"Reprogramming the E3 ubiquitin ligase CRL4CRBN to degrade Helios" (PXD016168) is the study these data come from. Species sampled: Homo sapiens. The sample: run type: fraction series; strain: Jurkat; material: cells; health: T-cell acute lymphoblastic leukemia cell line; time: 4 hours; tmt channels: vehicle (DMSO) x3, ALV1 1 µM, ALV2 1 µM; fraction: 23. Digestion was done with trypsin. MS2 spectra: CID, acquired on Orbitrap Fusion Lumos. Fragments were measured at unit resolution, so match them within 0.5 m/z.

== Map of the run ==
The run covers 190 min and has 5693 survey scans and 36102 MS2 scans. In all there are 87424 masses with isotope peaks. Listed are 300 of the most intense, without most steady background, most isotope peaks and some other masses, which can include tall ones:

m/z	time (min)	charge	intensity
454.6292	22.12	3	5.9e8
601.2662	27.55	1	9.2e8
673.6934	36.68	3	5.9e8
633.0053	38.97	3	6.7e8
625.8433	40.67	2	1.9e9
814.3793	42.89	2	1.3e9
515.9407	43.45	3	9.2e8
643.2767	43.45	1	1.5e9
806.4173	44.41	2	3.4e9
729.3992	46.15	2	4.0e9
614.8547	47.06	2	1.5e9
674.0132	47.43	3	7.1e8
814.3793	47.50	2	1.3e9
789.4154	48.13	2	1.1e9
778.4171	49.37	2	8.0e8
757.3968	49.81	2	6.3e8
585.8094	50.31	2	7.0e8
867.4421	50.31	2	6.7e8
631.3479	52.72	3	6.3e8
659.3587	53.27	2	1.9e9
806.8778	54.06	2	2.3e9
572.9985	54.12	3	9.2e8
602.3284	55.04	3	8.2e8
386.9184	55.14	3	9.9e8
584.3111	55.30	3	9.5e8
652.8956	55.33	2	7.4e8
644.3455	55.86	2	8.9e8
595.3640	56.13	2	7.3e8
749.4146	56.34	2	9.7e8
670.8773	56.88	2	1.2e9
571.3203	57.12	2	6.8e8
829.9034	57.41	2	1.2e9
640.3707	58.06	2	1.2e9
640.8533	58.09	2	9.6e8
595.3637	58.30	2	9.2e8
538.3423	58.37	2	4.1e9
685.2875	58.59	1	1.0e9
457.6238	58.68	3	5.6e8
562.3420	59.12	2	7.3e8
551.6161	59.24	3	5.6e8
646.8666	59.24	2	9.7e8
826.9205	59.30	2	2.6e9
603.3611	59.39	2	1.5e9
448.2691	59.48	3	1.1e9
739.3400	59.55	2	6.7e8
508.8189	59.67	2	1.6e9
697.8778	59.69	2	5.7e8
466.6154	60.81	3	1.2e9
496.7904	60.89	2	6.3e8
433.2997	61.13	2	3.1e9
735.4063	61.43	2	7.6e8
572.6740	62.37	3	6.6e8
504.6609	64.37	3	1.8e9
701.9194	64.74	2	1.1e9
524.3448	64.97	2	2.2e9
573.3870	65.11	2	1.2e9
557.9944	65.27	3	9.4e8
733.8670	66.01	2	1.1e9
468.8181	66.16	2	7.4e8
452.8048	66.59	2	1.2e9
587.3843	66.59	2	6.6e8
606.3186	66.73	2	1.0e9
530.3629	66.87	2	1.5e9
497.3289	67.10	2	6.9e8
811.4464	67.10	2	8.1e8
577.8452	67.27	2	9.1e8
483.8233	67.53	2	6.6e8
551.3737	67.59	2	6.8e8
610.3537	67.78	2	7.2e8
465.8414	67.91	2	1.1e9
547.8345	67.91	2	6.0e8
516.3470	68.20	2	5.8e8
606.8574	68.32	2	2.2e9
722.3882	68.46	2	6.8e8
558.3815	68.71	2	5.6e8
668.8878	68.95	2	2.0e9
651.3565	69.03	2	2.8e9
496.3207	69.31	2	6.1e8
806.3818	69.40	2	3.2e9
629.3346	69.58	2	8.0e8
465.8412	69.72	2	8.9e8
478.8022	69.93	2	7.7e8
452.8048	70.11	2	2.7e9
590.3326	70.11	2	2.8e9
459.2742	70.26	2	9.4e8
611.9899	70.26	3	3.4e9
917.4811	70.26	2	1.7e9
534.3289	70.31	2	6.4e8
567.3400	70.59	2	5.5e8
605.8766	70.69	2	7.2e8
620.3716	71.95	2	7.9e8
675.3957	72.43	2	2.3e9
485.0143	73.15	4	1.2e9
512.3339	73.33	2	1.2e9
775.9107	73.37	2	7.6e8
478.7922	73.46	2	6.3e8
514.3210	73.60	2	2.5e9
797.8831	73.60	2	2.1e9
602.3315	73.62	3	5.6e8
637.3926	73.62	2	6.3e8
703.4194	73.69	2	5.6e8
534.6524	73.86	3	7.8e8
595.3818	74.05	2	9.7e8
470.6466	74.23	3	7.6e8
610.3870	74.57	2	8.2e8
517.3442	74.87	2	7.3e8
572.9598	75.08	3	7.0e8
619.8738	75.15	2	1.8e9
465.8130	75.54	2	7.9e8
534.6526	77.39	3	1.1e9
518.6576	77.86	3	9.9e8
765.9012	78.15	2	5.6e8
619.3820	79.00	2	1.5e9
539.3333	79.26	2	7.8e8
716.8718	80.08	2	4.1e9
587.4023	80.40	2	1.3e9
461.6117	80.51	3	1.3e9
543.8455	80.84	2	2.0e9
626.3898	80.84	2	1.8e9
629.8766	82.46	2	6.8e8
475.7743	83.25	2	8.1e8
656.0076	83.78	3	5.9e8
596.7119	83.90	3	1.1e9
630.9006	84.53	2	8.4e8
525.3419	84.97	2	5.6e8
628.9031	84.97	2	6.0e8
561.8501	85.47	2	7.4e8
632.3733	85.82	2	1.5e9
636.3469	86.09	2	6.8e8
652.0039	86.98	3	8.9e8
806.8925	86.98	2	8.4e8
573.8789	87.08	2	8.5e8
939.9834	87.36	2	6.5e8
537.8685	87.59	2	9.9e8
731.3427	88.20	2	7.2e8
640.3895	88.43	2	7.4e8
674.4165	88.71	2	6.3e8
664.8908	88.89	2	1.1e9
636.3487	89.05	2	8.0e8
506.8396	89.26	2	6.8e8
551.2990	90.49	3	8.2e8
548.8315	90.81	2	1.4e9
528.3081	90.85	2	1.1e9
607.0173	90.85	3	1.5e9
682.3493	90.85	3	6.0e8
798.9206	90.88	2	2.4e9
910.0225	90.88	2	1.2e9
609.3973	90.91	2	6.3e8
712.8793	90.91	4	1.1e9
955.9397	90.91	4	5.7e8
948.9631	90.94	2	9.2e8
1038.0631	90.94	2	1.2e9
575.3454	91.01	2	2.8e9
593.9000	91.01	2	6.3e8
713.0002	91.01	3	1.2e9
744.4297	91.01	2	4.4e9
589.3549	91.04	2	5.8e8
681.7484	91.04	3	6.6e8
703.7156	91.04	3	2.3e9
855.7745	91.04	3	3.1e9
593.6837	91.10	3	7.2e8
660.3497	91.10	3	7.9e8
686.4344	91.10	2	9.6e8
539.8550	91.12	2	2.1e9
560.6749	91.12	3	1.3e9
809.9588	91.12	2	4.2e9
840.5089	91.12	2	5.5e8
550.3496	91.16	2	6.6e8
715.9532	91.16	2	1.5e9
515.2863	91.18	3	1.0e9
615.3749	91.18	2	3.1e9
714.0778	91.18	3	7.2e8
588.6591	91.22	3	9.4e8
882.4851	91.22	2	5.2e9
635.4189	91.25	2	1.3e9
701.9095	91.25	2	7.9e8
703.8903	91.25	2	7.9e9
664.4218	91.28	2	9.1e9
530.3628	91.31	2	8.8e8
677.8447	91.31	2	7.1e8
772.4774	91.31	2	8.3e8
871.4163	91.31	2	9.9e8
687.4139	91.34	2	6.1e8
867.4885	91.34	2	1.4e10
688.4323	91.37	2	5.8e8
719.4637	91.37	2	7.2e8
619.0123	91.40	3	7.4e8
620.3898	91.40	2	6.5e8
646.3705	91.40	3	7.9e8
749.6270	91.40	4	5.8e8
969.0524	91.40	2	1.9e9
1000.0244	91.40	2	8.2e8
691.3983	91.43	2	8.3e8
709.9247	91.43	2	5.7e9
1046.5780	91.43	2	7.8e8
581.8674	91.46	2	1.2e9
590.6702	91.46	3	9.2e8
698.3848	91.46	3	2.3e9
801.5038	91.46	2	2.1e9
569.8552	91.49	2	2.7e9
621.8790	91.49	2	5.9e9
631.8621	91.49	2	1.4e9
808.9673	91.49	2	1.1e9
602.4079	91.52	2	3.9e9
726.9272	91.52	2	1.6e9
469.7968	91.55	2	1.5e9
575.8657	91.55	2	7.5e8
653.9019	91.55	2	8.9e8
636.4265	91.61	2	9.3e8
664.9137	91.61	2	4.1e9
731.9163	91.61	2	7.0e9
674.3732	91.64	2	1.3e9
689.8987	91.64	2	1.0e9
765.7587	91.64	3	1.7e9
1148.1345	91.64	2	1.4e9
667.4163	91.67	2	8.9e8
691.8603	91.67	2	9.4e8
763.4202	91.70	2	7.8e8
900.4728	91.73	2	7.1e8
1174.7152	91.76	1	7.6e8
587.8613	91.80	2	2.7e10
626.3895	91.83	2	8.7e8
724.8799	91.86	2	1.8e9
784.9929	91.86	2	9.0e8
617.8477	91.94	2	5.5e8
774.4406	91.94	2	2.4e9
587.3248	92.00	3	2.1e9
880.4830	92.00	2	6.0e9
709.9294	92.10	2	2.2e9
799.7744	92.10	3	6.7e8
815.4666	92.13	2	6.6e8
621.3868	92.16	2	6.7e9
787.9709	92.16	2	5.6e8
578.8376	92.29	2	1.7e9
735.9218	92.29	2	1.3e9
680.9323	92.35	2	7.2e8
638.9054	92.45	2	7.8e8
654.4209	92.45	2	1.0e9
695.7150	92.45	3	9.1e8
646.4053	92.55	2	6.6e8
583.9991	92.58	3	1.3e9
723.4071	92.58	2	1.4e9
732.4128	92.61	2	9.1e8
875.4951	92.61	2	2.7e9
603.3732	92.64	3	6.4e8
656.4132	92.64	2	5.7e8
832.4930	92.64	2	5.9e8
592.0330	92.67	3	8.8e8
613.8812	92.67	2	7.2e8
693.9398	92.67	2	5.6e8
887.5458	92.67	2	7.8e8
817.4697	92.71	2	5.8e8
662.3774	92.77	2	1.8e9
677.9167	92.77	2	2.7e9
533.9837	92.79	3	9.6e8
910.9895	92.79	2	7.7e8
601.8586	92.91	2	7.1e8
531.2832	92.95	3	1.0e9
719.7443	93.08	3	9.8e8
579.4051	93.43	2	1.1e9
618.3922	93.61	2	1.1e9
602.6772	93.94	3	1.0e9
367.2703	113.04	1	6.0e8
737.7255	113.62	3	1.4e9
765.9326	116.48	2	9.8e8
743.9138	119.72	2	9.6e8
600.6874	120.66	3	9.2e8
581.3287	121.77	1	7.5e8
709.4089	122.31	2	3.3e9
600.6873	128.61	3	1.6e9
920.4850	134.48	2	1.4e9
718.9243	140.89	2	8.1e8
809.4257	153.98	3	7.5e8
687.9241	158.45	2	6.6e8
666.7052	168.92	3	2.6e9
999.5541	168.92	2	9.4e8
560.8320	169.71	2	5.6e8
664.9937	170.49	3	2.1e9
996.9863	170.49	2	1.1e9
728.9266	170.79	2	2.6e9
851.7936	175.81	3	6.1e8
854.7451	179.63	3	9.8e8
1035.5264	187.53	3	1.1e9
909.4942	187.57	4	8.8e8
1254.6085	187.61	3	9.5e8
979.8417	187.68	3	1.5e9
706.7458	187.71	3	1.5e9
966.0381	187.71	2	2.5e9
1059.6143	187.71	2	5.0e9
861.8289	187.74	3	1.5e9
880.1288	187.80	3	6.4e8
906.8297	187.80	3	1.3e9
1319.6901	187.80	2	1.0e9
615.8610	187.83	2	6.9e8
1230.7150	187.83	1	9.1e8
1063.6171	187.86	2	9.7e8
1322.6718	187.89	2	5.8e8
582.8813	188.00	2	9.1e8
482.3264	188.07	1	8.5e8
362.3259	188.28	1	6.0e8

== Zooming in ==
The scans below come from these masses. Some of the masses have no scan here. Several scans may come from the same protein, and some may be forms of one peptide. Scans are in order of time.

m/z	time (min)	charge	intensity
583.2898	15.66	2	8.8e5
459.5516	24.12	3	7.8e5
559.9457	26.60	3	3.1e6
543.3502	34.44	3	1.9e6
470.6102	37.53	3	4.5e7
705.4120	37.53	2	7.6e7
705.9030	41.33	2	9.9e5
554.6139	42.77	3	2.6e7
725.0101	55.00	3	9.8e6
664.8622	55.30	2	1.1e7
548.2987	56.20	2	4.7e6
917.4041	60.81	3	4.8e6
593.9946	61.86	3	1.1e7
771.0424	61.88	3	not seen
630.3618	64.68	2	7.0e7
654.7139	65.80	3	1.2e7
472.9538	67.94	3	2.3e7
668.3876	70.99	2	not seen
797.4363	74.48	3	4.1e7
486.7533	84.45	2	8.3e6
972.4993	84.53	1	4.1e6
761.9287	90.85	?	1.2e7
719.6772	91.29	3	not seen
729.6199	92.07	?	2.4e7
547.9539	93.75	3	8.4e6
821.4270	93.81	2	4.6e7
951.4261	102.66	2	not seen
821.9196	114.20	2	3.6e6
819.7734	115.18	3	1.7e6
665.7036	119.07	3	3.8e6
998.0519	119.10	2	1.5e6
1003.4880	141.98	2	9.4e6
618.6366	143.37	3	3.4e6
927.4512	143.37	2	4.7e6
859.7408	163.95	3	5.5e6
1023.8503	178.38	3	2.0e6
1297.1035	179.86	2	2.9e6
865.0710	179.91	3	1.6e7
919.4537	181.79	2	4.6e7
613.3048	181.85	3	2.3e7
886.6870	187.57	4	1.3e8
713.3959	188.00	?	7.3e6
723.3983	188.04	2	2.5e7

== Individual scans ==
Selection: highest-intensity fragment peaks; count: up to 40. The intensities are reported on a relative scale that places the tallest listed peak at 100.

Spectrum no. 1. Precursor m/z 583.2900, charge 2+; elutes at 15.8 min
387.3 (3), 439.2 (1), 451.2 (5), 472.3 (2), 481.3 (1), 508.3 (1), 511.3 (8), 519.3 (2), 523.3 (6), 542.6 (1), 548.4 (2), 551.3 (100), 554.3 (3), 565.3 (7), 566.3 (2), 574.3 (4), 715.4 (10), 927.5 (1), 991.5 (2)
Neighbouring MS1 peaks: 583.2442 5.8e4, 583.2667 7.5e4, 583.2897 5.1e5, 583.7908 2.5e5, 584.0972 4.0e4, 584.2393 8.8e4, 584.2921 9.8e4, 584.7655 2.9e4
Matched peaks:
y3	451.2
b2	472.3
b4	715.4
b6	991.5
precursor-18^2+	574.3
Sequence: (+229.16)-LEQDM(+15.99)ER, probability 0.55 or (+229.16)-LQEDEM(+15.99)R, probability 0.35
Another sequence also explains some of the peaks.

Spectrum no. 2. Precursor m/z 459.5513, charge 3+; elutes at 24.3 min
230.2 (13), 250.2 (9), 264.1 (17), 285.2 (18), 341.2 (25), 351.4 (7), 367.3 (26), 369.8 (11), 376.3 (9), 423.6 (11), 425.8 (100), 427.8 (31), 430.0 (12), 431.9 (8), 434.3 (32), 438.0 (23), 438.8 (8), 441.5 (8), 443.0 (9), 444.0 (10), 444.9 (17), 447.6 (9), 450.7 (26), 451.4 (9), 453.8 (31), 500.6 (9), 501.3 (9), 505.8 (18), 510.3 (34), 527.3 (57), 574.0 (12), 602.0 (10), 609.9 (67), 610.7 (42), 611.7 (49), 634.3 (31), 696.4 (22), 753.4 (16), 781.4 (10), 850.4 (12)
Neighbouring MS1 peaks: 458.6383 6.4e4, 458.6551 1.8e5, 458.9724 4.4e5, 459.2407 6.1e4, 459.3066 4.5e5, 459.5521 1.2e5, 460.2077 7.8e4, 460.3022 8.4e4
Matched peaks:
y4	510.3
y6	696.4
y7	753.4
y8	850.4
y8^2+	425.8
y9^2+	505.8
b1	367.3
b2	527.3
b2^2+	264.1
b4^2+	341.2
b5^2+	369.8
b6^2+	434.3
b9^2+	602.0
Sequence: (+229.16)-HC(+57.02)PGGEGMFR, probability 0.99

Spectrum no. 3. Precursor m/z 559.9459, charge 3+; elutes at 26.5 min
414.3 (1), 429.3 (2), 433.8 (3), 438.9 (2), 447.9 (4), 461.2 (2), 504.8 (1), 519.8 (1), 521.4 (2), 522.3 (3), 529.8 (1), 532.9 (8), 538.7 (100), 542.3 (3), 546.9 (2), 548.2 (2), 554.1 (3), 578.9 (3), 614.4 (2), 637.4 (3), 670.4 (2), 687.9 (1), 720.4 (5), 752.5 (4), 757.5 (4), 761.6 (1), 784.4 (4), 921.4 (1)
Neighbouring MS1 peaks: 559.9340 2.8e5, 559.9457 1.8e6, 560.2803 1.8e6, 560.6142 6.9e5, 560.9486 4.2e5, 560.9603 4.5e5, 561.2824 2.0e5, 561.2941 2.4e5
Matched peaks:
y4	522.3
y5	637.4
y6	784.4
y7	921.4
b2	414.3
b3	542.3
b4	670.4
b5	757.5
b6^2+	447.9
b7^2+	521.4
b8^2+	578.9
b11^2+	752.5
b6-18^2+	438.9
precursor-18^3+	554.1
Sequence: (+229.16)-LAQQSHM(+15.99)DAFER, probability 0.99

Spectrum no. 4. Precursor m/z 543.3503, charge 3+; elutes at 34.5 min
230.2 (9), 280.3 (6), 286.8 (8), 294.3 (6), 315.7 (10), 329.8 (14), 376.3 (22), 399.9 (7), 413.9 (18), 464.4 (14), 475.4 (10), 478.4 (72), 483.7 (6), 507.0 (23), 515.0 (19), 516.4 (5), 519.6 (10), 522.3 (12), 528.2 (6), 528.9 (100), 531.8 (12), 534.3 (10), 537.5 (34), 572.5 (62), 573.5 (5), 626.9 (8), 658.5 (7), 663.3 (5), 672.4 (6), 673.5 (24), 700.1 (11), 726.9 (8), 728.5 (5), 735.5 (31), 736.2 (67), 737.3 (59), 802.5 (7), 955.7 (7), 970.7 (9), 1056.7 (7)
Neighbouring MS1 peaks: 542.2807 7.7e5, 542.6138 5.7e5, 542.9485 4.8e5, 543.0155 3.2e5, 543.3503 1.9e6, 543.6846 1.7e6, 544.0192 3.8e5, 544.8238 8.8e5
Matched peaks:
y1	376.3
y2	475.4
y3	572.5
y3^2+	286.8
y4	673.5
y5	802.5
y7	970.7
b1^2+	294.3
b2	658.5
b2^2+	329.8
b4^2+	413.9
b5	955.7
b5^2+	478.4
b6	1056.7
b6^2+	528.9
b8^2+	626.9
precursor-18^3+	537.5
y3 13C	573.5
Sequence: (+229.16)-K(+229.16)APAETPVK(+229.16), probability 0.99

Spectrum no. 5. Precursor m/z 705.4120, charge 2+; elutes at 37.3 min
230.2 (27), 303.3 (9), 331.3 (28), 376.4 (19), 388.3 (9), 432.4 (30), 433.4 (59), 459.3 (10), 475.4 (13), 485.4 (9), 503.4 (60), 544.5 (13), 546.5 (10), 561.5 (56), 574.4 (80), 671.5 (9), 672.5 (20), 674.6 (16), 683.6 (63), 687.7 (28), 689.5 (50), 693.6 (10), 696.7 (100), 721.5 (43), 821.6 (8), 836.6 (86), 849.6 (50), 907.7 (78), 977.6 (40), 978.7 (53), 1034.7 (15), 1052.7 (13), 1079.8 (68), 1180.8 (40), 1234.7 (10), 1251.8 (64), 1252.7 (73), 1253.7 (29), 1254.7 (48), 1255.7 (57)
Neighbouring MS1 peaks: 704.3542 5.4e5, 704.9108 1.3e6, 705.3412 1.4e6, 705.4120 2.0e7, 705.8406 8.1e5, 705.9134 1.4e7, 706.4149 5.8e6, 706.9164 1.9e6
Matched peaks:
y1	376.4
y2	433.4
y3	561.5
y4	689.5
y5	836.6
y6	907.7
y7	978.7
y8	1079.8
b1	331.3
b2	432.4
b3	503.4
b4	574.4
b5	721.5
b6	849.6
b7	977.6
b8	1034.7
y3-17	544.5
y4-18	671.5
y4-17	672.5
b3-18	485.4
a1	303.3
a3	475.4
a4	546.5
precursor-18^2+	696.7
Sequence: (+229.16)-TTAAFQQGK(+229.16), probability 0.99

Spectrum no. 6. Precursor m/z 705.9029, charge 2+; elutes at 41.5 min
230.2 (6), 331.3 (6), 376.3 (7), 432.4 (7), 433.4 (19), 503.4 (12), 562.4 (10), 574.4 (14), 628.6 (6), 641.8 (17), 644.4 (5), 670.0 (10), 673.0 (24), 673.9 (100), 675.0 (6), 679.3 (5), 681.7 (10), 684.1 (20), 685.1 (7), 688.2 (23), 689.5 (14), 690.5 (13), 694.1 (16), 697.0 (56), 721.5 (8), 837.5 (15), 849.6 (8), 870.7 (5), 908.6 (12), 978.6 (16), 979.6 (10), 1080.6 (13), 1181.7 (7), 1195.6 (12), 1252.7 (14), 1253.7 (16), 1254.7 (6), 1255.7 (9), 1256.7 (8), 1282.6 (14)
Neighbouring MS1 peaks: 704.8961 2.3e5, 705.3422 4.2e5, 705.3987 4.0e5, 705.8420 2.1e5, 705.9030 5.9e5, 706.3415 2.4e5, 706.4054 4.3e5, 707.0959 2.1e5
Against scan 5, the neutral mass is about 0.98 Da heavier. The peaks in common include scan 5's b1, b2, b3, b4, b5, b6, y1 and y2.
Matched peaks:
y1	376.3
y2	433.4
y3	562.4
y5	837.5
y6	908.6
y7	979.6
y8	1080.6
b1	331.3
b2	432.4
b3	503.4
b4	574.4
b5	721.5
b6	849.6
b7	978.6
precursor-18^2+	697.0
Sequence: (+229.16)-TTAAFQQ(+0.98)GK(+229.16), probability 0.99

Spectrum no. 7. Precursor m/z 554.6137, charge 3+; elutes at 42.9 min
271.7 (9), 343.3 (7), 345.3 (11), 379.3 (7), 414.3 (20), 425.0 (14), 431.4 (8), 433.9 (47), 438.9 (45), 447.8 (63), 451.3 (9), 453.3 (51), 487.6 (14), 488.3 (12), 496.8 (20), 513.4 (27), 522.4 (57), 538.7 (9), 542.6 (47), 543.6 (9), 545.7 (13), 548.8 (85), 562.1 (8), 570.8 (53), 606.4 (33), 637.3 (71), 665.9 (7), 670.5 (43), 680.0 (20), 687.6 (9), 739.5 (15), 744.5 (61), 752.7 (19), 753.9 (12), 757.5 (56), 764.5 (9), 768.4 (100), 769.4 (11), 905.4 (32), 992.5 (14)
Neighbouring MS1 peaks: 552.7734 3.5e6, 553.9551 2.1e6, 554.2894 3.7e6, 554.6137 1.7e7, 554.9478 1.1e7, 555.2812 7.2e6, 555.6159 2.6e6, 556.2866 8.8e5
Compared with scan 3, the neutral mass is about 16.00 Da lighter. Shared peaks include scan 3's b2, b4, b5, b6^2+, y4 and y5. Moved by the same mass, divided by the ion's charge: scan 3's b7^2+ to 513.4, b8^2+ to 570.8, b11^2+ to 744.5, y6 to 768.4, y7 to 905.4.
Matched peaks:
y3	451.3
y4	522.4
y5	637.3
y6	768.4
y7	905.4
y7^2+	453.3
y8	992.5
y8^2+	496.8
b1	343.3
b2	414.3
b4	670.5
b5	757.5
b5^2+	379.3
b6^2+	447.8
b7^2+	513.4
b8^2+	570.8
b9^2+	606.4
b10^2+	680.0
b11^2+	744.5
b5-18	739.5
b6-18^2+	438.9
b8-18^2+	562.1
precursor-18^3+	548.8
y6 13C	769.4
Sequence: (+229.16)-LAQQSHMDAFER, probability 0.99

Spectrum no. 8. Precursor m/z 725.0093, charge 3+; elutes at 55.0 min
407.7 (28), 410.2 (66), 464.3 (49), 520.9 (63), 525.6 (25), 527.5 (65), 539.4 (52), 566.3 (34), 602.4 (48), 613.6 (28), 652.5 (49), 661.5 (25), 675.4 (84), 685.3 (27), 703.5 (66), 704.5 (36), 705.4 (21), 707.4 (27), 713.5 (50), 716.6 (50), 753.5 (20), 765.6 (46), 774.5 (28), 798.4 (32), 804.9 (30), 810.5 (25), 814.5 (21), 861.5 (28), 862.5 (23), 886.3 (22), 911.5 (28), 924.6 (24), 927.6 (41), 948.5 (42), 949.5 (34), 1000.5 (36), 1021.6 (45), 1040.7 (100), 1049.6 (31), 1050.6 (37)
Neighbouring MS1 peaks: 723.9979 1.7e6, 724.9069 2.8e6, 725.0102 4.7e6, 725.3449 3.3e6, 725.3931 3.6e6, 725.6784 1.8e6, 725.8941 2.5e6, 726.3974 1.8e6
Matched peaks:
y4	566.3
y5	703.5
y6	774.5
y7	861.5
y8	948.5
y9	1049.6
y9^2+	525.6
b4	753.5
b5	810.5
b6	924.6
b9^2+	613.6
b14^2+	886.3
y5-18	685.3
y5 13C	704.5
Sequence: (+229.16)-WSSYGNEATSSAHYVER, probability 0.99

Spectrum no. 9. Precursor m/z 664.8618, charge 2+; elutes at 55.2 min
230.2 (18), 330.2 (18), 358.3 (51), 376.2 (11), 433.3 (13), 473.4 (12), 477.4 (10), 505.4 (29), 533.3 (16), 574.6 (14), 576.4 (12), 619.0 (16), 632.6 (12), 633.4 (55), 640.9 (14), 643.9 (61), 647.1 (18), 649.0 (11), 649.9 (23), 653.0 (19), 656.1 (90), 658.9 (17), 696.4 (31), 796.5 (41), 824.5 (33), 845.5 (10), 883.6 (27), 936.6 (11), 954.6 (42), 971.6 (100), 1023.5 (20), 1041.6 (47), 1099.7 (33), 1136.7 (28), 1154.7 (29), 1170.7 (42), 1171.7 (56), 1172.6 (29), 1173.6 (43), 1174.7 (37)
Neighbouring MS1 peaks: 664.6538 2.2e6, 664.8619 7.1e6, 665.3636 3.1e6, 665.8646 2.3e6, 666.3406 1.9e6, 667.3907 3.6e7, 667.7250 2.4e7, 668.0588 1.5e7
Matched peaks:
y5	533.3
y6	696.4
y7	824.5
y8	971.6
b1	358.3
b2	505.4
b3	633.4
b4	796.5
b5	883.6
b6	954.6
b7	1041.6
b8	1154.7
b6-18	936.6
b7-18	1023.5
b8-18	1136.7
a1	330.2
a2 or y8-18^2+	477.4
precursor-18^2+	656.1
Sequence: (+229.16)-QFQYSASLR, probability 0.99

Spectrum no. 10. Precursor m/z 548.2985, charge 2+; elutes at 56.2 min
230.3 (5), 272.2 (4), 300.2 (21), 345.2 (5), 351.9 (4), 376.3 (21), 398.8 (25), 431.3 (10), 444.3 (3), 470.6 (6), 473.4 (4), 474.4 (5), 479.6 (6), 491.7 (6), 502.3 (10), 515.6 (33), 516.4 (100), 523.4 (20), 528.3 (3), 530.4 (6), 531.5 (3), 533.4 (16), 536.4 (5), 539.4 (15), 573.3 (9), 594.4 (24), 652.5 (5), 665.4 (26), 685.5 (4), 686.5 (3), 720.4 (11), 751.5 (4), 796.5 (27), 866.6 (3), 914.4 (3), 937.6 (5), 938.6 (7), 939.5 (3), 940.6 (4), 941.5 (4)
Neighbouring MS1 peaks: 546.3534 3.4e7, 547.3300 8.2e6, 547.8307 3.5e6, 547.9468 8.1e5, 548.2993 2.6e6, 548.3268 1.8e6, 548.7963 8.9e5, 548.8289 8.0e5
Matched peaks:
y1	376.3
y2	523.4
y3	594.4
y4	665.4
y5	796.5
y5^2+	398.8
y6^2+	491.7
b2	300.2
b3	431.3
b4	502.3
b5	573.3
b6	720.4
a2	272.2
a4	474.4
precursor-18^2+	539.4
Sequence: LWMAAM(+15.99)K(+229.16), probability 0.99

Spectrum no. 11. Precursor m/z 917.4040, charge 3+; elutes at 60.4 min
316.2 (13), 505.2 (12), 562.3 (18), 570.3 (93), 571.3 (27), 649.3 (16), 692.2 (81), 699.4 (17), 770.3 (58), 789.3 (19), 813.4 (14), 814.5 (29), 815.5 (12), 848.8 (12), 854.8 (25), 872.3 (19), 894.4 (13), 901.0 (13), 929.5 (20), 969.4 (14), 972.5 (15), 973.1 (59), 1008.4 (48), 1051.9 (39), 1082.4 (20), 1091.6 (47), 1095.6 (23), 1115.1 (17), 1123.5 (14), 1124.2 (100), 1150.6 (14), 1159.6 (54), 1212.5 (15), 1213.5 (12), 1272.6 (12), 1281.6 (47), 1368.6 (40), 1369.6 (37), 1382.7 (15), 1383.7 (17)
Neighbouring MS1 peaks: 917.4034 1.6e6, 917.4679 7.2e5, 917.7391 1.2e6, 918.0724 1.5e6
Matched peaks:
y5	570.3
y6	699.4
y7	814.5
y13	1382.7
y13^2+	692.2
y14^2+	770.3
y16^2+	872.3
y19^2+	972.5
y21^2+	1051.9
y23^2+	1123.5
y26^2+	1281.6
y26^3+	854.8
b4	505.2
b5	562.3
b6	649.3
b9	894.4
b11	1008.4
b13	1212.5
b14	1368.6
b20^2+	969.4
b8-18	789.3
y5 13C	571.3
y7 13C	815.5
b13 13C	1213.5
b14 13C	1369.6
Sequence: (+42.01)-M(+15.99)DEAGSSASGGGFRPGVDSLDEPPNSR, probability 0.90

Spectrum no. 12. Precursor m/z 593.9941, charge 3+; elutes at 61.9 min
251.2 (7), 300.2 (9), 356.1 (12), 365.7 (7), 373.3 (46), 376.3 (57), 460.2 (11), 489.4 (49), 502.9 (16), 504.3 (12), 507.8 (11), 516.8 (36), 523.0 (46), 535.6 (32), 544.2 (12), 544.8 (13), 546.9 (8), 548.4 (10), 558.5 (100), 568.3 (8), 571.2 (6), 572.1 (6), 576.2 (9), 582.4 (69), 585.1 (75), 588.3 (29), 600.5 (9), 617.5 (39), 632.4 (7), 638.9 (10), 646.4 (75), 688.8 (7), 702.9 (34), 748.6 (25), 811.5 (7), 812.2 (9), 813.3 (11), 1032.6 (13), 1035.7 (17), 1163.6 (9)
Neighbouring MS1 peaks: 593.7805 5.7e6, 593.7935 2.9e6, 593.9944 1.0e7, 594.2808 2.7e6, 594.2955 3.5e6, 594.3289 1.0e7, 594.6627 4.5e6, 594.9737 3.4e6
Matched peaks:
y1	376.3
y2	489.4
y3	617.5
y4	748.6
y7	1035.7
y8^2+	576.2
b2^2+	251.2
b4^2+	373.3
b6^2+	460.2
b7	1032.6
b7^2+	516.8
b8	1163.6
b8^2+	582.4
b9^2+	646.4
b10^2+	702.9
y3-17	600.5
y4-18^2+	365.7
y10-18^2+	688.8
b7-18^2+	507.8
precursor-18^3+	588.3
Sequence: (+229.16)-RDEDSSLMQLK(+229.16), probability 0.99

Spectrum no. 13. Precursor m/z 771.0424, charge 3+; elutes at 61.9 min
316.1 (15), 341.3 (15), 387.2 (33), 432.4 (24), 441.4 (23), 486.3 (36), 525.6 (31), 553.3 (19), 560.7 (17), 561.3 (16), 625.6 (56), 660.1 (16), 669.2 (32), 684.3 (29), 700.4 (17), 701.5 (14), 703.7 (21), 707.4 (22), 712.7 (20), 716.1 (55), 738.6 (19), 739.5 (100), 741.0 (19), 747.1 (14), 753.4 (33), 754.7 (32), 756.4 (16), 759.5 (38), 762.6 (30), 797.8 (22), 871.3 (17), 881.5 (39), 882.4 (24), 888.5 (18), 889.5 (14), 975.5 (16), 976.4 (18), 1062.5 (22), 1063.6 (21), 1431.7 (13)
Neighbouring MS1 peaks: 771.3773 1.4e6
Matched peaks:
y5	553.3
y6	700.4
y8	888.5
y9	975.5
y10	1062.5
y14^2+	716.1
y15^2+	759.5
b4^2+	341.3
b6	881.5
b6^2+	441.4
b8^2+	525.6
b9^2+	560.7
b10^2+	625.6
b11^2+	669.2
b12^2+	712.7
b11-18^2+	660.1
b13-18^2+	747.1
b14-18^2+ or b14-17^2+	797.8
b6 13C	882.4
Sequence: (+229.16)-QAHDLSPAAESSSTFSFSGR, probability 0.99

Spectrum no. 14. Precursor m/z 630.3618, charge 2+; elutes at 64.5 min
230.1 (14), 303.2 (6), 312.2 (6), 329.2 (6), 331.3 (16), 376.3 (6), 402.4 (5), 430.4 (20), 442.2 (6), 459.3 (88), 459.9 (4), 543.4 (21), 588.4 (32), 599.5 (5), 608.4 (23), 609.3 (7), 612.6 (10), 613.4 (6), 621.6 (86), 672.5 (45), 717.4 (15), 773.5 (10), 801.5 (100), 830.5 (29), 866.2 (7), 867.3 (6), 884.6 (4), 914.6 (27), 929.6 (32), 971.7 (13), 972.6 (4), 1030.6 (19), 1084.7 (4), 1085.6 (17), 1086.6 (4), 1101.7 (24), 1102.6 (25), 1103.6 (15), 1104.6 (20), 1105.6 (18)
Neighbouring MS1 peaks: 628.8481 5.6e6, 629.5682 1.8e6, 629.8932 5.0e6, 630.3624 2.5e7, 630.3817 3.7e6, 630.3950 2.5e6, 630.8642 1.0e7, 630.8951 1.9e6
Matched peaks:
y4	459.3
y4^2+	230.1
y5	588.4
y6	717.4
y7	830.5
y8	929.6
b1	331.3
b2	430.4
b3	543.4
b4	672.5
b5	801.5
b6	914.6
b7	971.7
b8	1085.6
y3-17	329.2
y4-17	442.2
a1	303.2
a2	402.4
a5	773.5
precursor-18^2+	621.6
b7 13C	972.6
b8 13C	1086.6
Sequence: (+229.16)-TVLEEIGNR, probability 0.99

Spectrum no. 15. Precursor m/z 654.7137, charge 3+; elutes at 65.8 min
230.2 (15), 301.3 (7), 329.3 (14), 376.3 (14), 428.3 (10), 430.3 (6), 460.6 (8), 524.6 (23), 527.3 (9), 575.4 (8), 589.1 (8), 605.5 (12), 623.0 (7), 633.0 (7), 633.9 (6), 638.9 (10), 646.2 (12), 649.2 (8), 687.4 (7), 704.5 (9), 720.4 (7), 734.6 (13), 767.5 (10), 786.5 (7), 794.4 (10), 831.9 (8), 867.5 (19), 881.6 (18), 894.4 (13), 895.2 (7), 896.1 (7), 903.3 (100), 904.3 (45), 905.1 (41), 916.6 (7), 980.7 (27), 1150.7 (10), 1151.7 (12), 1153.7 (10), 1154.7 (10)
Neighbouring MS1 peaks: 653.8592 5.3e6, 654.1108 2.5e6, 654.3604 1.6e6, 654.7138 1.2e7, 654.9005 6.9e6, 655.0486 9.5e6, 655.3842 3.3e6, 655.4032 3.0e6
Matched peaks:
y1	376.3
y3^2+	460.6
y4^2+	524.6
y5^2+	589.1
y9^2+	831.9
b1	301.3
b2	430.3
b4	687.4
b5	786.5
b9^2+	794.4
Sequence: (+229.16)-AEQEVEQWK(+229.16)K(+229.16), probability 0.90

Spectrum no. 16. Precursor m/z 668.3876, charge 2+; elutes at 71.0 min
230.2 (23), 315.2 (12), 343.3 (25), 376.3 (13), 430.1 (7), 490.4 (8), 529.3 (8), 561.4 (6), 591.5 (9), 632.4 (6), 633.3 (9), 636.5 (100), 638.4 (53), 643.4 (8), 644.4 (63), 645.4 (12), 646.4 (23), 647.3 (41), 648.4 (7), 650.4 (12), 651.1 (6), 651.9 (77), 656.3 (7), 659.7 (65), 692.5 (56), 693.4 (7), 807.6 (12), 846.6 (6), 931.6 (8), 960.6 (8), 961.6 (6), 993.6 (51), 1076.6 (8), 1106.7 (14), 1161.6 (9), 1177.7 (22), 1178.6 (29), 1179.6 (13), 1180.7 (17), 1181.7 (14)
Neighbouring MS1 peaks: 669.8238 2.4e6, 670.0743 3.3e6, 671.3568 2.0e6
Matched peaks:
y1	376.3
y2	490.4
y3	591.5
y4	692.5
y5	807.6
y6	993.6
b1	343.3
b2	529.3
b3	644.4
b5	846.6
b6	960.6
a1	315.2
precursor-18^2+	659.7
b3 13C	645.4
y4 13C	693.4
Sequence: (+229.16)-IWDTTNK(+229.16), probability 0.99

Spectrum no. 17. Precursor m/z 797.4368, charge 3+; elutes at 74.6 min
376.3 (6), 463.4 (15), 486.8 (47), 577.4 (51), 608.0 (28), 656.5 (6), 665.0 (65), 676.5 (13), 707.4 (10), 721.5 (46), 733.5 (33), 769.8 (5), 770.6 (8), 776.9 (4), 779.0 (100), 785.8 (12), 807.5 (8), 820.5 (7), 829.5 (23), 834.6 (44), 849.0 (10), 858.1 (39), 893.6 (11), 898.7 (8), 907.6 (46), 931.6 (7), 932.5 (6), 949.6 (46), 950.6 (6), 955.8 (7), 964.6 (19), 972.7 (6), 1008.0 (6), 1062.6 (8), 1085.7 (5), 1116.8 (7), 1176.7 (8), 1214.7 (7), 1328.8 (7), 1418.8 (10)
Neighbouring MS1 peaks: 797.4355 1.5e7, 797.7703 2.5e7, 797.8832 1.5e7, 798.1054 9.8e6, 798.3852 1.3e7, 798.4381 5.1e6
Matched peaks:
y1	376.3
y2	463.4
y3	577.4
y4	676.5
y5	733.5
y6	834.6
y7	949.6
y8	1062.6
y9	1176.7
y11	1418.8
b5	770.6
b7	972.7
b7^2+	486.8
b8	1085.7
b9	1214.7
b9^2+	608.0
b10	1328.8
b10^2+	665.0
b11^2+	721.5
b12^2+	779.0
b13^2+	829.5
b14^2+	858.1
b15^2+	907.6
b16^2+	964.6
b17^2+	1008.0
y7-18	931.6
b13-18^2+	820.5
b14-18^2+	849.0
b15-18^2+	898.7
y7 13C	950.6
Sequence: (+229.16)-RPTVSSDLENIDTGVNSK(+229.16), probability 0.99

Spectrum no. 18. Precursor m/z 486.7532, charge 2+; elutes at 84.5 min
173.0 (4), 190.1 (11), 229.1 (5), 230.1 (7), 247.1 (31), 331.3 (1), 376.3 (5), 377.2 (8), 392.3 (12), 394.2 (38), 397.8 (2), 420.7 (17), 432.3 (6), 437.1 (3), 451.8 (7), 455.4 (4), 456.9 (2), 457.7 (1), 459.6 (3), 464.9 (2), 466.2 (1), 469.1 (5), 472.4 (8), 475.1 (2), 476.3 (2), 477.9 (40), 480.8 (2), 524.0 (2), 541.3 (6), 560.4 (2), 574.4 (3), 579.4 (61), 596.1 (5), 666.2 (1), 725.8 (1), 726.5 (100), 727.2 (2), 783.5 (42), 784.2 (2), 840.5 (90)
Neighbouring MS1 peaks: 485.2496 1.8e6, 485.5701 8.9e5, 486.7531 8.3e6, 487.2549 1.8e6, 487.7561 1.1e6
Matched peaks:
y2	190.1
y3	247.1
y4	394.2
y5	541.3
b2	432.3
b3	579.4
b4	726.5
b5	783.5
b6	840.5
y2-17	173.0
y3-18	229.1
y3-17	230.1
y4-17	377.2
precursor-18^2+	477.9
Sequence: (+229.16)-TTFFGGN, probability 0.99

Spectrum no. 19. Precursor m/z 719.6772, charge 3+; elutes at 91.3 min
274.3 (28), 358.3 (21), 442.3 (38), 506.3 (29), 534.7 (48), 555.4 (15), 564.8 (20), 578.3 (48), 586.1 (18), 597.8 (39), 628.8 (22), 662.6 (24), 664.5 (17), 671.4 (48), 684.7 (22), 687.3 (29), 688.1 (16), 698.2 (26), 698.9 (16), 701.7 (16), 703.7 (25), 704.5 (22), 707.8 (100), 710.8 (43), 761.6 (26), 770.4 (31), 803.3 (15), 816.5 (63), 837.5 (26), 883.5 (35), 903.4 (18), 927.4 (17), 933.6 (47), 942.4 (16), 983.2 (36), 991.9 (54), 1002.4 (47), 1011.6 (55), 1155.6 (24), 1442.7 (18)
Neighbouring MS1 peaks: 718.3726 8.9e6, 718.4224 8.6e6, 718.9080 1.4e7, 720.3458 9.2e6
Matched peaks:
y2	274.3
y6^2+	358.3
y7	816.5
y9	1002.4
b5	883.5
b5^2+	442.3
b6	1011.6
b6^2+	506.3
b8	1155.6
b8^2+	578.3
b10^2+	671.4
b11	1442.7
b15^2+	942.4
b16^2+	991.9
y11-18^2+	564.8
b9-18^2+	597.8
b10-18^2+	662.6
b12-18^2+	761.6
b15-18^2+	933.6
b16-18^2+	983.2
b4 or b12^2+	770.4
Sequence: (+229.16)-MMDYLQGSGETPQTDVR, probability 0.90

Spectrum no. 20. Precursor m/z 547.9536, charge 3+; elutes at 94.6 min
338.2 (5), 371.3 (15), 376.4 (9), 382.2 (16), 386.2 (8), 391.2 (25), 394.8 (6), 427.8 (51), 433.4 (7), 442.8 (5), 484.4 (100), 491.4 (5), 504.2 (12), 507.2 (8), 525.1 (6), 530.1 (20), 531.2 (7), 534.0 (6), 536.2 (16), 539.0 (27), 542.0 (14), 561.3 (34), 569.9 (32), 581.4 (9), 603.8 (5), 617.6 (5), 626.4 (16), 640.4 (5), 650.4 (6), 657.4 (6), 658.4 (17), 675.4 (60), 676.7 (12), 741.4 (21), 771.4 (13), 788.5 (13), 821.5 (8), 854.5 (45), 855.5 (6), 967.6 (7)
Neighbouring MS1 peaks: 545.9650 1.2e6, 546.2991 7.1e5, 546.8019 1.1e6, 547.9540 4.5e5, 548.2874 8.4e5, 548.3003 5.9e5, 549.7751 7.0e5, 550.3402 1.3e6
Matched peaks:
y3	391.2
y4	504.2
y5	561.3
y6	675.4
y6^2+	338.2
y7	788.5
y7^2+	394.8
b3	581.4
b4	741.4
b4^2+	371.3
b5	854.5
b5^2+	427.8
b6	967.6
b6^2+	484.4
b8^2+	569.9
b9^2+	626.4
y6-18	657.4
y6-17	658.4
y7-17	771.4
y10-18^2+	603.8
b9-18^2+	617.6
y7-17^2+ or y7-18^2+	386.2
b5 13C	855.5
Sequence: (+229.16)-STYC(+57.02)LLNGLTDR, probability 0.99

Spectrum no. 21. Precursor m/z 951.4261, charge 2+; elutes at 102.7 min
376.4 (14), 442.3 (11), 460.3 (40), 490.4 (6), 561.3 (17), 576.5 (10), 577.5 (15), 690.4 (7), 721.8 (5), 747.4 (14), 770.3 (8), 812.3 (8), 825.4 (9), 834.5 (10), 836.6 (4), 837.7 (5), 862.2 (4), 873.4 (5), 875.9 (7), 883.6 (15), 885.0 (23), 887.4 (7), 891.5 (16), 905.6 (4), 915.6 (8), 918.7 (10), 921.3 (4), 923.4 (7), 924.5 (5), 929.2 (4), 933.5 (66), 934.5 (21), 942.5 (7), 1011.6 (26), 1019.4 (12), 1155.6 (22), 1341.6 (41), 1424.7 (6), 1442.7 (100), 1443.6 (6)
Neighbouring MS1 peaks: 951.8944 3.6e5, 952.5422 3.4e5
Relative to scan 19, the neutral mass is about 255.17 Da lighter. Recurring here: that scan's b5, b6, b8 and b11. Shifted by that mass: that scan's y7 to 561.3 (y5 here), y9 to 747.4 (y7 here).
Matched peaks:
y4	460.3
y5	561.3
y6	690.4
y7	747.4
y8	834.5
y9	891.5
y10	1019.4
b4	770.3
b5	883.6
b6	1011.6
b8	1155.6
b10	1341.6
b11	1442.7
y4-18	442.3
y9-18	873.4
b11-18	1424.7
precursor-18^2+	942.5
b11 13C	1443.6
Sequence: (+229.16)-MMDYLQGSGETPQTD, probability 0.99

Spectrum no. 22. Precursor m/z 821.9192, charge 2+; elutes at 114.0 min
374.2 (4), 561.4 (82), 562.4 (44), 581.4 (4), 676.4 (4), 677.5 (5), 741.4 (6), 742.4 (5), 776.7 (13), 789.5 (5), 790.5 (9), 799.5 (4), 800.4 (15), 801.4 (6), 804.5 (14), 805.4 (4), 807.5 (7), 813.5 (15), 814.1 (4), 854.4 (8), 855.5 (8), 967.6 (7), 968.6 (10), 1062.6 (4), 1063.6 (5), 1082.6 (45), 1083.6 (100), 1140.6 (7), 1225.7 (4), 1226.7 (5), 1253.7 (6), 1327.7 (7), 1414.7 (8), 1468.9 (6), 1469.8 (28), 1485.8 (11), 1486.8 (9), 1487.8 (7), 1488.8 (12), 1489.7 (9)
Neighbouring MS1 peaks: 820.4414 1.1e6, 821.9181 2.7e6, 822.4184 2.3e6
Against scan 20, the neutral mass is about 0.98 Da heavier. Recurring here: scan 20's b3, b4, b5, b6 and y5.
Matched peaks:
y5	561.4
y6	676.4
y7	789.5
y9	1062.6
y10	1225.7
b3	581.4
b4	741.4
b5	854.4
b6	967.6
b7	1082.6
b11	1468.9
y3-17	374.2
Sequence: (+229.16)-STYC(+57.02)LLN(+0.98)GLTDR, probability 0.99

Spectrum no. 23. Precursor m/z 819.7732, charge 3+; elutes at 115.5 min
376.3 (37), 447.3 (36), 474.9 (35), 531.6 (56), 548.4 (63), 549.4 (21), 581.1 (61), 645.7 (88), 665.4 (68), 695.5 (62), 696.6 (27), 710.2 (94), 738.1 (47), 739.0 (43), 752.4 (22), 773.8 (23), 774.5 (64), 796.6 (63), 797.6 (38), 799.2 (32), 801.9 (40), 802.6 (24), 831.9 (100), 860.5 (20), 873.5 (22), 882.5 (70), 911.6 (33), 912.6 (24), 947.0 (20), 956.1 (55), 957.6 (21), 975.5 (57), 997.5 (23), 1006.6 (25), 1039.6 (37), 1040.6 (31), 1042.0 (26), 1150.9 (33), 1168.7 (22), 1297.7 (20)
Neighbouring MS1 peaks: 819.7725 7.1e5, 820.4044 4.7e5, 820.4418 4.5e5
Matched peaks:
y1	376.3
y2	447.3
y3	548.4
y4	695.5
y5	796.6
y6	911.6
y8	1039.6
y9	1168.7
y10	1297.7
b6^2+	474.9
b7^2+	531.6
b8^2+	581.1
b9^2+	645.7
b10^2+	710.2
b12^2+	773.8
b13^2+	831.9
b17^2+	1042.0
b16-18^2+ or b16-17^2+	997.5
y3 13C	549.4
y4 13C	696.6
y5 13C	797.6
y6 13C	912.6
y8 13C	1040.6
Sequence: (+229.16)-RDYGVQLVEEGADTFTAK(+229.16), probability 0.99

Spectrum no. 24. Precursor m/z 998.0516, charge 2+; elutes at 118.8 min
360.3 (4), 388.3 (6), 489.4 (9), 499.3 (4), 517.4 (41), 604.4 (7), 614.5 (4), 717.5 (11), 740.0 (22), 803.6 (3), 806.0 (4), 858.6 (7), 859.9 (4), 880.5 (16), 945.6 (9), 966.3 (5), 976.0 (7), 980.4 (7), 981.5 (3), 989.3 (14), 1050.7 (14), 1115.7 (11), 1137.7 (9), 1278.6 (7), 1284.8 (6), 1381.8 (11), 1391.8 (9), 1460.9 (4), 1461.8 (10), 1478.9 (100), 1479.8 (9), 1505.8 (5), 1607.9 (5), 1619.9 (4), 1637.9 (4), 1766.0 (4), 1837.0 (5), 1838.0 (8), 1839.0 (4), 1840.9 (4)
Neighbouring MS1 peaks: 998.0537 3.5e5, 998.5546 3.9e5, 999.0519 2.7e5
Matched peaks:
y3	604.4
y4	717.5
y5	880.5
y7	1050.7
y8	1137.7
y9	1284.8
y10	1381.8
y11	1478.9
y11^2+	740.0
y12	1607.9
b2	388.3
b3	517.4
b4	614.5
b6	858.6
b7	945.6
b9	1115.7
b10	1278.6
b11	1391.8
b12	1505.8
b13	1619.9
y11-18	1460.9
y11-17	1461.8
b3-18	499.3
a2	360.3
a3	489.4
precursor-18^2+	989.3
y11 13C	1479.8
Sequence: (+229.16)-GTEPPFSGIYLNNK(+229.16), probability 0.99

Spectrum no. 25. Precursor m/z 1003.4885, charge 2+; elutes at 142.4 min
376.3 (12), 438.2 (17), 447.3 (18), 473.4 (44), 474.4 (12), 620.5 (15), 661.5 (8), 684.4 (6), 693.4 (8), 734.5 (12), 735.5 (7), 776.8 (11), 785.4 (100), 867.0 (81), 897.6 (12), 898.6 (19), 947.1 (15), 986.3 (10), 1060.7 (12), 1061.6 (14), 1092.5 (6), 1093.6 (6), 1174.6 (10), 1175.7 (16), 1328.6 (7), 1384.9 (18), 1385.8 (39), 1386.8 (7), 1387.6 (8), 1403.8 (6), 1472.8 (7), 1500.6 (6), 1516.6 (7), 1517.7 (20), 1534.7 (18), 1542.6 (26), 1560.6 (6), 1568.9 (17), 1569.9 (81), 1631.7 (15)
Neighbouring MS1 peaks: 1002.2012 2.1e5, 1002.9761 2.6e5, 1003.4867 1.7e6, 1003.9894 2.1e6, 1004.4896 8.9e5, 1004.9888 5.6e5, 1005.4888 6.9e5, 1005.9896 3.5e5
Matched peaks:
y1	376.3
y2	473.4
y3	620.5
y4	734.5
y5	897.6
y6	1060.7
y7	1174.6
y9	1384.9
y11	1568.9
y11^2+	785.4
b3	438.2
b9-17	1092.5
b12-17	1516.6
y2 13C	474.4
y4 13C	735.5
Sequence: NC(+57.02)YPSPLNYYNFPK(+229.16), probability 0.99

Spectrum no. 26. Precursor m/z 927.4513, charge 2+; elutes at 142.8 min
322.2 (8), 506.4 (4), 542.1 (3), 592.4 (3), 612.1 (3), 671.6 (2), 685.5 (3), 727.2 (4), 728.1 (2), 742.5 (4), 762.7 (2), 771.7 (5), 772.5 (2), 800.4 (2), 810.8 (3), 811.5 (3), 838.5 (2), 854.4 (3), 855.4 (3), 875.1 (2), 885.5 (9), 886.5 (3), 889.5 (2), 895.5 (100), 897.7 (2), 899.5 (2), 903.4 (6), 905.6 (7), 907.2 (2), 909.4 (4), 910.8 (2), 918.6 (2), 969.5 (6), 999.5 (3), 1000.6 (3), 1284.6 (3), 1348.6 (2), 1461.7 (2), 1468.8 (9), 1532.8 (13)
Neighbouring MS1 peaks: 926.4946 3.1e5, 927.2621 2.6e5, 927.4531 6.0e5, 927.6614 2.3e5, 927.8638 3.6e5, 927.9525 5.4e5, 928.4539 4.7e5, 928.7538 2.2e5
Matched peaks:
y2	322.2
y5	685.5
y7	885.5
y12	1348.6
b2	506.4
b6	854.4
b7	969.5
b12	1532.8
a4	592.4
y7 13C	886.5
Sequence: (+229.16)-YLGGSM(+15.99)DLSTFDFR, probability 0.99

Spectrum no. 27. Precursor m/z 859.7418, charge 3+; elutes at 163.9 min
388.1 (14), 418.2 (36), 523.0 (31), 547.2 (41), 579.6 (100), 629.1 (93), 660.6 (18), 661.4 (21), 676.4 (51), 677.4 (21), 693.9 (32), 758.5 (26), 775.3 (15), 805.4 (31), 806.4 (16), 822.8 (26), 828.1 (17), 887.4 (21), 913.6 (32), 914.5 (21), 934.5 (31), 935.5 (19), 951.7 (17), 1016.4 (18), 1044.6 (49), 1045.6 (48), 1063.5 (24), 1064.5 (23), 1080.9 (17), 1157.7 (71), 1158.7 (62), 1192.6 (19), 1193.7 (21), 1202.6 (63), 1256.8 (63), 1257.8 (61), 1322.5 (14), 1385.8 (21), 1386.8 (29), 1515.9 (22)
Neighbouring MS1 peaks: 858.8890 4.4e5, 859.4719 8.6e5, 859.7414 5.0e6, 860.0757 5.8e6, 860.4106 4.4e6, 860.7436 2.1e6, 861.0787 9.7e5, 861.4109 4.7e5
Matched peaks:
y3	418.2
y4	547.2
y5	676.4
y6	805.4
y7	934.5
y8	1063.5
y9	1192.6
y10^2+	661.4
b6	913.6
b7	1044.6
b7^2+	523.0
b8	1157.7
b8^2+	579.6
b9	1256.8
b9^2+	629.1
b10	1385.8
b12^2+	822.8
b13^2+	887.4
b14^2+	951.7
b15^2+	1016.4
b16^2+	1080.9
y5 13C	677.4
y6 13C	806.4
b6 13C	914.5
y7 13C	935.5
b8 13C	1158.7
b9 13C	1257.8
Sequence: (+229.16)-VIQVDEMIVEEEEEEENER, probability 0.99

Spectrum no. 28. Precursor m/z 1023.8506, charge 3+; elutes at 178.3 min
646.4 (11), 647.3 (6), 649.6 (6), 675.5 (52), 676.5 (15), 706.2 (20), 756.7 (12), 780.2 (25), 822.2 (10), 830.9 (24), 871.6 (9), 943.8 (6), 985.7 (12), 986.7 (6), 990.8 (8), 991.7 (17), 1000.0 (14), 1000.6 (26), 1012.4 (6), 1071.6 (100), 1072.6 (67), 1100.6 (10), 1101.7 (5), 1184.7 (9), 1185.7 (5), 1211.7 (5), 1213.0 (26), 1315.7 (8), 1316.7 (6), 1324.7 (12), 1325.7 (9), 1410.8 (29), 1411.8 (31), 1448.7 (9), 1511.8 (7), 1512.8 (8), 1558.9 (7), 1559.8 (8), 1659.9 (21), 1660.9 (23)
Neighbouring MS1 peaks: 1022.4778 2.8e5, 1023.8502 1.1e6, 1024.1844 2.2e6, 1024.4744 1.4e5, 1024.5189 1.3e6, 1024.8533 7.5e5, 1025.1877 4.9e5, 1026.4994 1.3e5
Matched peaks:
y5	646.4
y9	1071.6
y10	1184.7
y12	1410.8
y13	1511.8
y13^2+	756.7
y18^2+	985.7
b5	675.5
b7	871.6
b10	1100.6
b13	1315.7
b15	1558.9
b15^2+	780.2
b16	1659.9
b16^2+	830.9
b18^2+	943.8
b19^2+	1000.0
b23^2+	1213.0
b14-18	1411.8
y5 13C	647.3
b5 13C	676.5
y9 13C	1072.6
b10 13C	1101.7
y10 13C	1185.7
b13 13C	1316.7
b15 13C	1559.8
b16 13C	1660.9
Sequence: (+229.16)-ASSTVPVSAAGSANETPEIPDNVGDWLR, probability 0.90

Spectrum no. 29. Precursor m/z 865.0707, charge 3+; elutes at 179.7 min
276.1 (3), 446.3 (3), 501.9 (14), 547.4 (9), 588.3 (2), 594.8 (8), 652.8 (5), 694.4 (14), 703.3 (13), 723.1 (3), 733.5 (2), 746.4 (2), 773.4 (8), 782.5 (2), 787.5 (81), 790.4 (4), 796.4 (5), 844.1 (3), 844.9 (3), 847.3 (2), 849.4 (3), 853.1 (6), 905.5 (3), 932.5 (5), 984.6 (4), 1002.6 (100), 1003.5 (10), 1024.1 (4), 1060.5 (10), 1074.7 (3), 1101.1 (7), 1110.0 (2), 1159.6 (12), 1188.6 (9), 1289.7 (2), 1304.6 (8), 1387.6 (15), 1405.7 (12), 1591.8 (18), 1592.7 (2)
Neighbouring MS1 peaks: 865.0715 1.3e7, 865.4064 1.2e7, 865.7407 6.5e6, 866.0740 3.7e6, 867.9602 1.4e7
Matched peaks:
y2	276.1
y4	446.3
y5	547.4
y6	733.5
y7	790.4
y8	905.5
y9	1002.6
y9^2+	501.9
y10	1188.6
y10^2+	594.8
y11	1289.7
b5	746.4
b6	932.5
b7	1060.5
b8^2+	588.3
b9	1304.6
b9^2+	652.8
b10	1405.7
b10^2+	703.3
b11	1591.8
b11^2+	796.4
b15^2+	1024.1
b16^2+	1074.7
b17^2+	1110.0
b18^2+	1159.6
y7-17	773.4
y9-18	984.6
b10-18	1387.6
b10-18^2+	694.4
b11-18^2+	787.5
b17-18^2+	1101.1
y9 13C	1003.5
b11 13C	1592.7
Sequence: (+229.16)-IC(+57.02)EGGWQDETWPDGWTAVTR, probability 0.99

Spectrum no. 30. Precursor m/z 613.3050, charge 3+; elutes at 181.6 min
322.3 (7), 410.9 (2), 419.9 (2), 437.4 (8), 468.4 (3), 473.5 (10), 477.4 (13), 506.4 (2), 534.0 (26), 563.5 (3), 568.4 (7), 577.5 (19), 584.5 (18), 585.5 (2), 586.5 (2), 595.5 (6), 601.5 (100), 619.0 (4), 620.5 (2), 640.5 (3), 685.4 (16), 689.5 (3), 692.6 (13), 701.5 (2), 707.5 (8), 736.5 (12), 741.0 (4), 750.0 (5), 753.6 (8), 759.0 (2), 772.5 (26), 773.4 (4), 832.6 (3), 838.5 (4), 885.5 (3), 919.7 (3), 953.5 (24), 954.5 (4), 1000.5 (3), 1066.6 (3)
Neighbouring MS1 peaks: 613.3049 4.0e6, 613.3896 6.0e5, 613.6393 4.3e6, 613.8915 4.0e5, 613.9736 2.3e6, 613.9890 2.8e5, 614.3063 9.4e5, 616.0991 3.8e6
Against scan 26, the neutral mass is about 15.99 Da lighter. Shared peaks include that scan's b2, y2, y5 and y7. Shifted by that mass: scan 26's b6 to 838.5, b7 to 953.5.
Matched peaks:
y2	322.3
y3	437.4
y4	584.5
y5	685.4
y6	772.5
y7	885.5
y8	1000.5
b2	506.4
b3	563.5
b4	620.5
b5	707.5
b6	838.5
b7	953.5
b7^2+	477.4
b8	1066.6
b8^2+	534.0
b9^2+	577.5
b12^2+	759.0
b13^2+	832.6
b5-18	689.5
b7-18^2+	468.4
b9-18^2+	568.4
b10-18^2+	619.0
b11-18^2+	692.6
b12-18^2+	750.0
y4 13C	585.5
y6 13C	773.4
b7 13C	954.5
Sequence: (+229.16)-YLGGSMDLSTFDFR, probability 0.99

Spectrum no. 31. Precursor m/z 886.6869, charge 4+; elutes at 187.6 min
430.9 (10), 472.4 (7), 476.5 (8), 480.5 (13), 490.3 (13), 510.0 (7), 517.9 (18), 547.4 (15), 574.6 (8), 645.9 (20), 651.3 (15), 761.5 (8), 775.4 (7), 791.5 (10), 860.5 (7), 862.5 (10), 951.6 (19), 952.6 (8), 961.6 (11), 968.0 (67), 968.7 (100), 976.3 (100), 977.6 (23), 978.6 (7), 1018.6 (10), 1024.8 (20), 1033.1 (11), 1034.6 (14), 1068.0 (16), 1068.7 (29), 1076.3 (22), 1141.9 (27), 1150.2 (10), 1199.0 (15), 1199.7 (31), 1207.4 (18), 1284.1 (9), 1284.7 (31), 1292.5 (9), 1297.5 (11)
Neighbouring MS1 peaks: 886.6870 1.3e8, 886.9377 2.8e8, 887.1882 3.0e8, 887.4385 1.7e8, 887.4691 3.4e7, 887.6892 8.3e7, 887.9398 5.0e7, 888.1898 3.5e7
Matched peaks:
y8	951.6
y8^2+	476.5
y11	1284.7
y17^2+	968.0
y17^3+	645.9
y18^2+	1024.8
y19^2+	1068.0
y20^2+	1141.9
y21^2+	1199.0
y23^2+	1284.1
b2	490.3
b3	547.4
b5	791.5
b8	1034.6
b8^2+	517.9
b9^2+	574.6
b22^2+	1297.5
b2-18	472.4
b6-18	860.5
y8 13C	952.6
Sequence: (+229.16)-PYGPM(+15.99)SVGLDFSLPGMEHVYGIPEHADNLR, probability 0.85

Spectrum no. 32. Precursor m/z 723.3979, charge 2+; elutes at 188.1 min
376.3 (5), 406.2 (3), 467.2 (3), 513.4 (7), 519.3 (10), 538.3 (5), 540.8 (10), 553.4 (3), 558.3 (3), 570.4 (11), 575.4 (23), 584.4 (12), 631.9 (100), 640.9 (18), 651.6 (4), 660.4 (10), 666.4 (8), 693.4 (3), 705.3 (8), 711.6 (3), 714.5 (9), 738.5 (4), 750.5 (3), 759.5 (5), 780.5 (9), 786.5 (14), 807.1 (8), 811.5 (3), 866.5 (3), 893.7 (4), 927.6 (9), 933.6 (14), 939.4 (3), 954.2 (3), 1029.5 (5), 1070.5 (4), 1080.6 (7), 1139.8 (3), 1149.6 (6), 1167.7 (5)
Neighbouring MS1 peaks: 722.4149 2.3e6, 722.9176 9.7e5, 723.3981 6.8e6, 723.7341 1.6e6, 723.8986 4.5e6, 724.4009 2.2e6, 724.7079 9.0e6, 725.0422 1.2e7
Matched peaks:
y4	513.4
y5	660.4
y8	927.6
b3	519.3
b6	786.5
b7	933.6
b8	1080.6
b9	1167.7
b9-18	1149.6
a9	1139.8
precursor-18^2+	714.5
Sequence: (+229.16)-TTSPGLFFSLF, probability 0.99

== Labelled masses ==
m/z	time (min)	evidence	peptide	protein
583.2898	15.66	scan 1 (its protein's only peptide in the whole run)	(+229.16)-LEQDM(+15.99)ER (uncertain)	ZC3H15, if the peptide is right (rests on one peptide)
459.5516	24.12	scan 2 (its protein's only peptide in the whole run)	(+229.16)-HC(+57.02)PGGEGMFR	WDR74 (rests on one peptide)
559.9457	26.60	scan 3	(+229.16)-LAQQSHM(+15.99)DAFER	POLM
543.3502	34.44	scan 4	(+229.16)-K(+229.16)APAETPVK(+229.16)	RBM45
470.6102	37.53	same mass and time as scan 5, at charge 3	(+229.16)-TTAAFQQGK(+229.16)	SNRPC
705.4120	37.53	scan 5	(+229.16)-TTAAFQQGK(+229.16)	SNRPC
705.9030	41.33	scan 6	(+229.16)-TTAAFQQ(+0.98)GK(+229.16)	SNRPC
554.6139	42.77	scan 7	(+229.16)-LAQQSHMDAFER	POLM
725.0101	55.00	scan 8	(+229.16)-WSSYGNEATSSAHYVER	RC3H2
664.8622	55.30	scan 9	(+229.16)-QFQYSASLR	ZBTB11
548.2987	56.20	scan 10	LWMAAM(+15.99)K(+229.16)	GSTO1
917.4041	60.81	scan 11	(+42.01)-M(+15.99)DEAGSSASGGGFRPGVDSLDEPPNSR	RBM45
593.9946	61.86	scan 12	(+229.16)-RDEDSSLMQLK(+229.16)	RC3H2 (or a close relative)
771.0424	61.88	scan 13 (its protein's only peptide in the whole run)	(+229.16)-QAHDLSPAAESSSTFSFSGR	SVIL (rests on one peptide)
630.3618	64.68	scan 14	(+229.16)-TVLEEIGNR	CCNB2
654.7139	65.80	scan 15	(+229.16)-AEQEVEQWK(+229.16)K(+229.16)	FMNL1
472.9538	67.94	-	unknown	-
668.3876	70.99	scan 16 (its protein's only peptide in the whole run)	(+229.16)-IWDTTNK(+229.16)	POC1B (rests on one peptide)
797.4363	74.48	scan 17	(+229.16)-RPTVSSDLENIDTGVNSK(+229.16)	CCNB2
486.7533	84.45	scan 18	(+229.16)-TTFFGGN	GSTO1
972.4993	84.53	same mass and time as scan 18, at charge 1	(+229.16)-TTFFGGN	GSTO1
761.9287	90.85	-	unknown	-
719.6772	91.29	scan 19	(+229.16)-MMDYLQGSGETPQTDVR	GANAB
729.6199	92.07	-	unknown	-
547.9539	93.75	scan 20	(+229.16)-STYC(+57.02)LLNGLTDR	POLR2B
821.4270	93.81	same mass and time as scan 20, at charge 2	(+229.16)-STYC(+57.02)LLNGLTDR	POLR2B
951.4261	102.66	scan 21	(+229.16)-MMDYLQGSGETPQTD	GANAB
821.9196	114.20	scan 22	(+229.16)-STYC(+57.02)LLN(+0.98)GLTDR	POLR2B
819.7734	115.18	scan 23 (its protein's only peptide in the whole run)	(+229.16)-RDYGVQLVEEGADTFTAK(+229.16)	MRPL15 (rests on one peptide)
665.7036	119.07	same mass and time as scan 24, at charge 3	(+229.16)-GTEPPFSGIYLNNK(+229.16)	MSRB2
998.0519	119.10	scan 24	(+229.16)-GTEPPFSGIYLNNK(+229.16)	MSRB2
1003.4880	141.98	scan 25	NC(+57.02)YPSPLNYYNFPK(+229.16)	METAP1
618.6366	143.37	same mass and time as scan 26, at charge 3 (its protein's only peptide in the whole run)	(+229.16)-YLGGSM(+15.99)DLSTFDFR	MBD3 (rests on one peptide)
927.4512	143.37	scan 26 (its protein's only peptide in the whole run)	(+229.16)-YLGGSM(+15.99)DLSTFDFR	MBD3 (rests on one peptide)
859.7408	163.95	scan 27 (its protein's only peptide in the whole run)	(+229.16)-VIQVDEMIVEEEEEEENER	CDCA8 (rests on one peptide)
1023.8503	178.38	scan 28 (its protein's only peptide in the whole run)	(+229.16)-ASSTVPVSAAGSANETPEIPDNVGDWLR	TOMM6 (rests on one peptide)
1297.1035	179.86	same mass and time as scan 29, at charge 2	(+229.16)-IC(+57.02)EGGWQDETWPDGWTAVTR	METAP1
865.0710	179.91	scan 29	(+229.16)-IC(+57.02)EGGWQDETWPDGWTAVTR	METAP1
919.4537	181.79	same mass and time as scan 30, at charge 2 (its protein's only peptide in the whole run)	(+229.16)-YLGGSMDLSTFDFR	MBD3 (rests on one peptide)
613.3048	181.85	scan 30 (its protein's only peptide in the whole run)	(+229.16)-YLGGSMDLSTFDFR	MBD3 (rests on one peptide)
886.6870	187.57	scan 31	(+229.16)-PYGPM(+15.99)SVGLDFSLPGMEHVYGIPEHADNLR	GANAB
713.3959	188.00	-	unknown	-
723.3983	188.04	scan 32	(+229.16)-TTSPGLFFSLF	FMNL1

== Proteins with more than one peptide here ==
- Scans 4 and 11: 2 peptides of RNA-binding protein 45 (RBM45, Q8IUH3). These scans cover residues 1-27 and 383-391 of its 476 residues.
- Scans 8 and 12: 2 peptides of Roquin-2 (RC3H2, Q9HBD1). These scans cover residues 257-267 and 951-967 of its 1191 residues. 1 of the peptides could also come from a close relative.
- Scans 10 and 18: 2 peptides of Glutathione S-transferase omega-1 (GSTO1, P78417). These scans cover residues 162-168 and 201-207 of its 241 residues.
- Scans 14 and 17: 2 peptides of G2/mitotic-specific cyclin-B2 (CCNB2, O95067). These scans cover residues 6-23 and 33-41 of its 398 residues.
- Scans 15 and 32: 2 peptides of Formin-like protein 1 (FMNL1, O95466). These scans cover residues 980-990 and 1000-1009 of its 1100 residues.
- Scans 19, 21 and 31: 3 peptides of Neutral alpha-glucosidase AB (GANAB, Q14697). These scans cover residues 238-267 and 338-354 of its 944 residues.
- Scans 25 and 29: 2 peptides of Methionine aminopeptidase 1 (METAP1, P53582). These scans cover residues 178-191 and 330-349 of its 386 residues.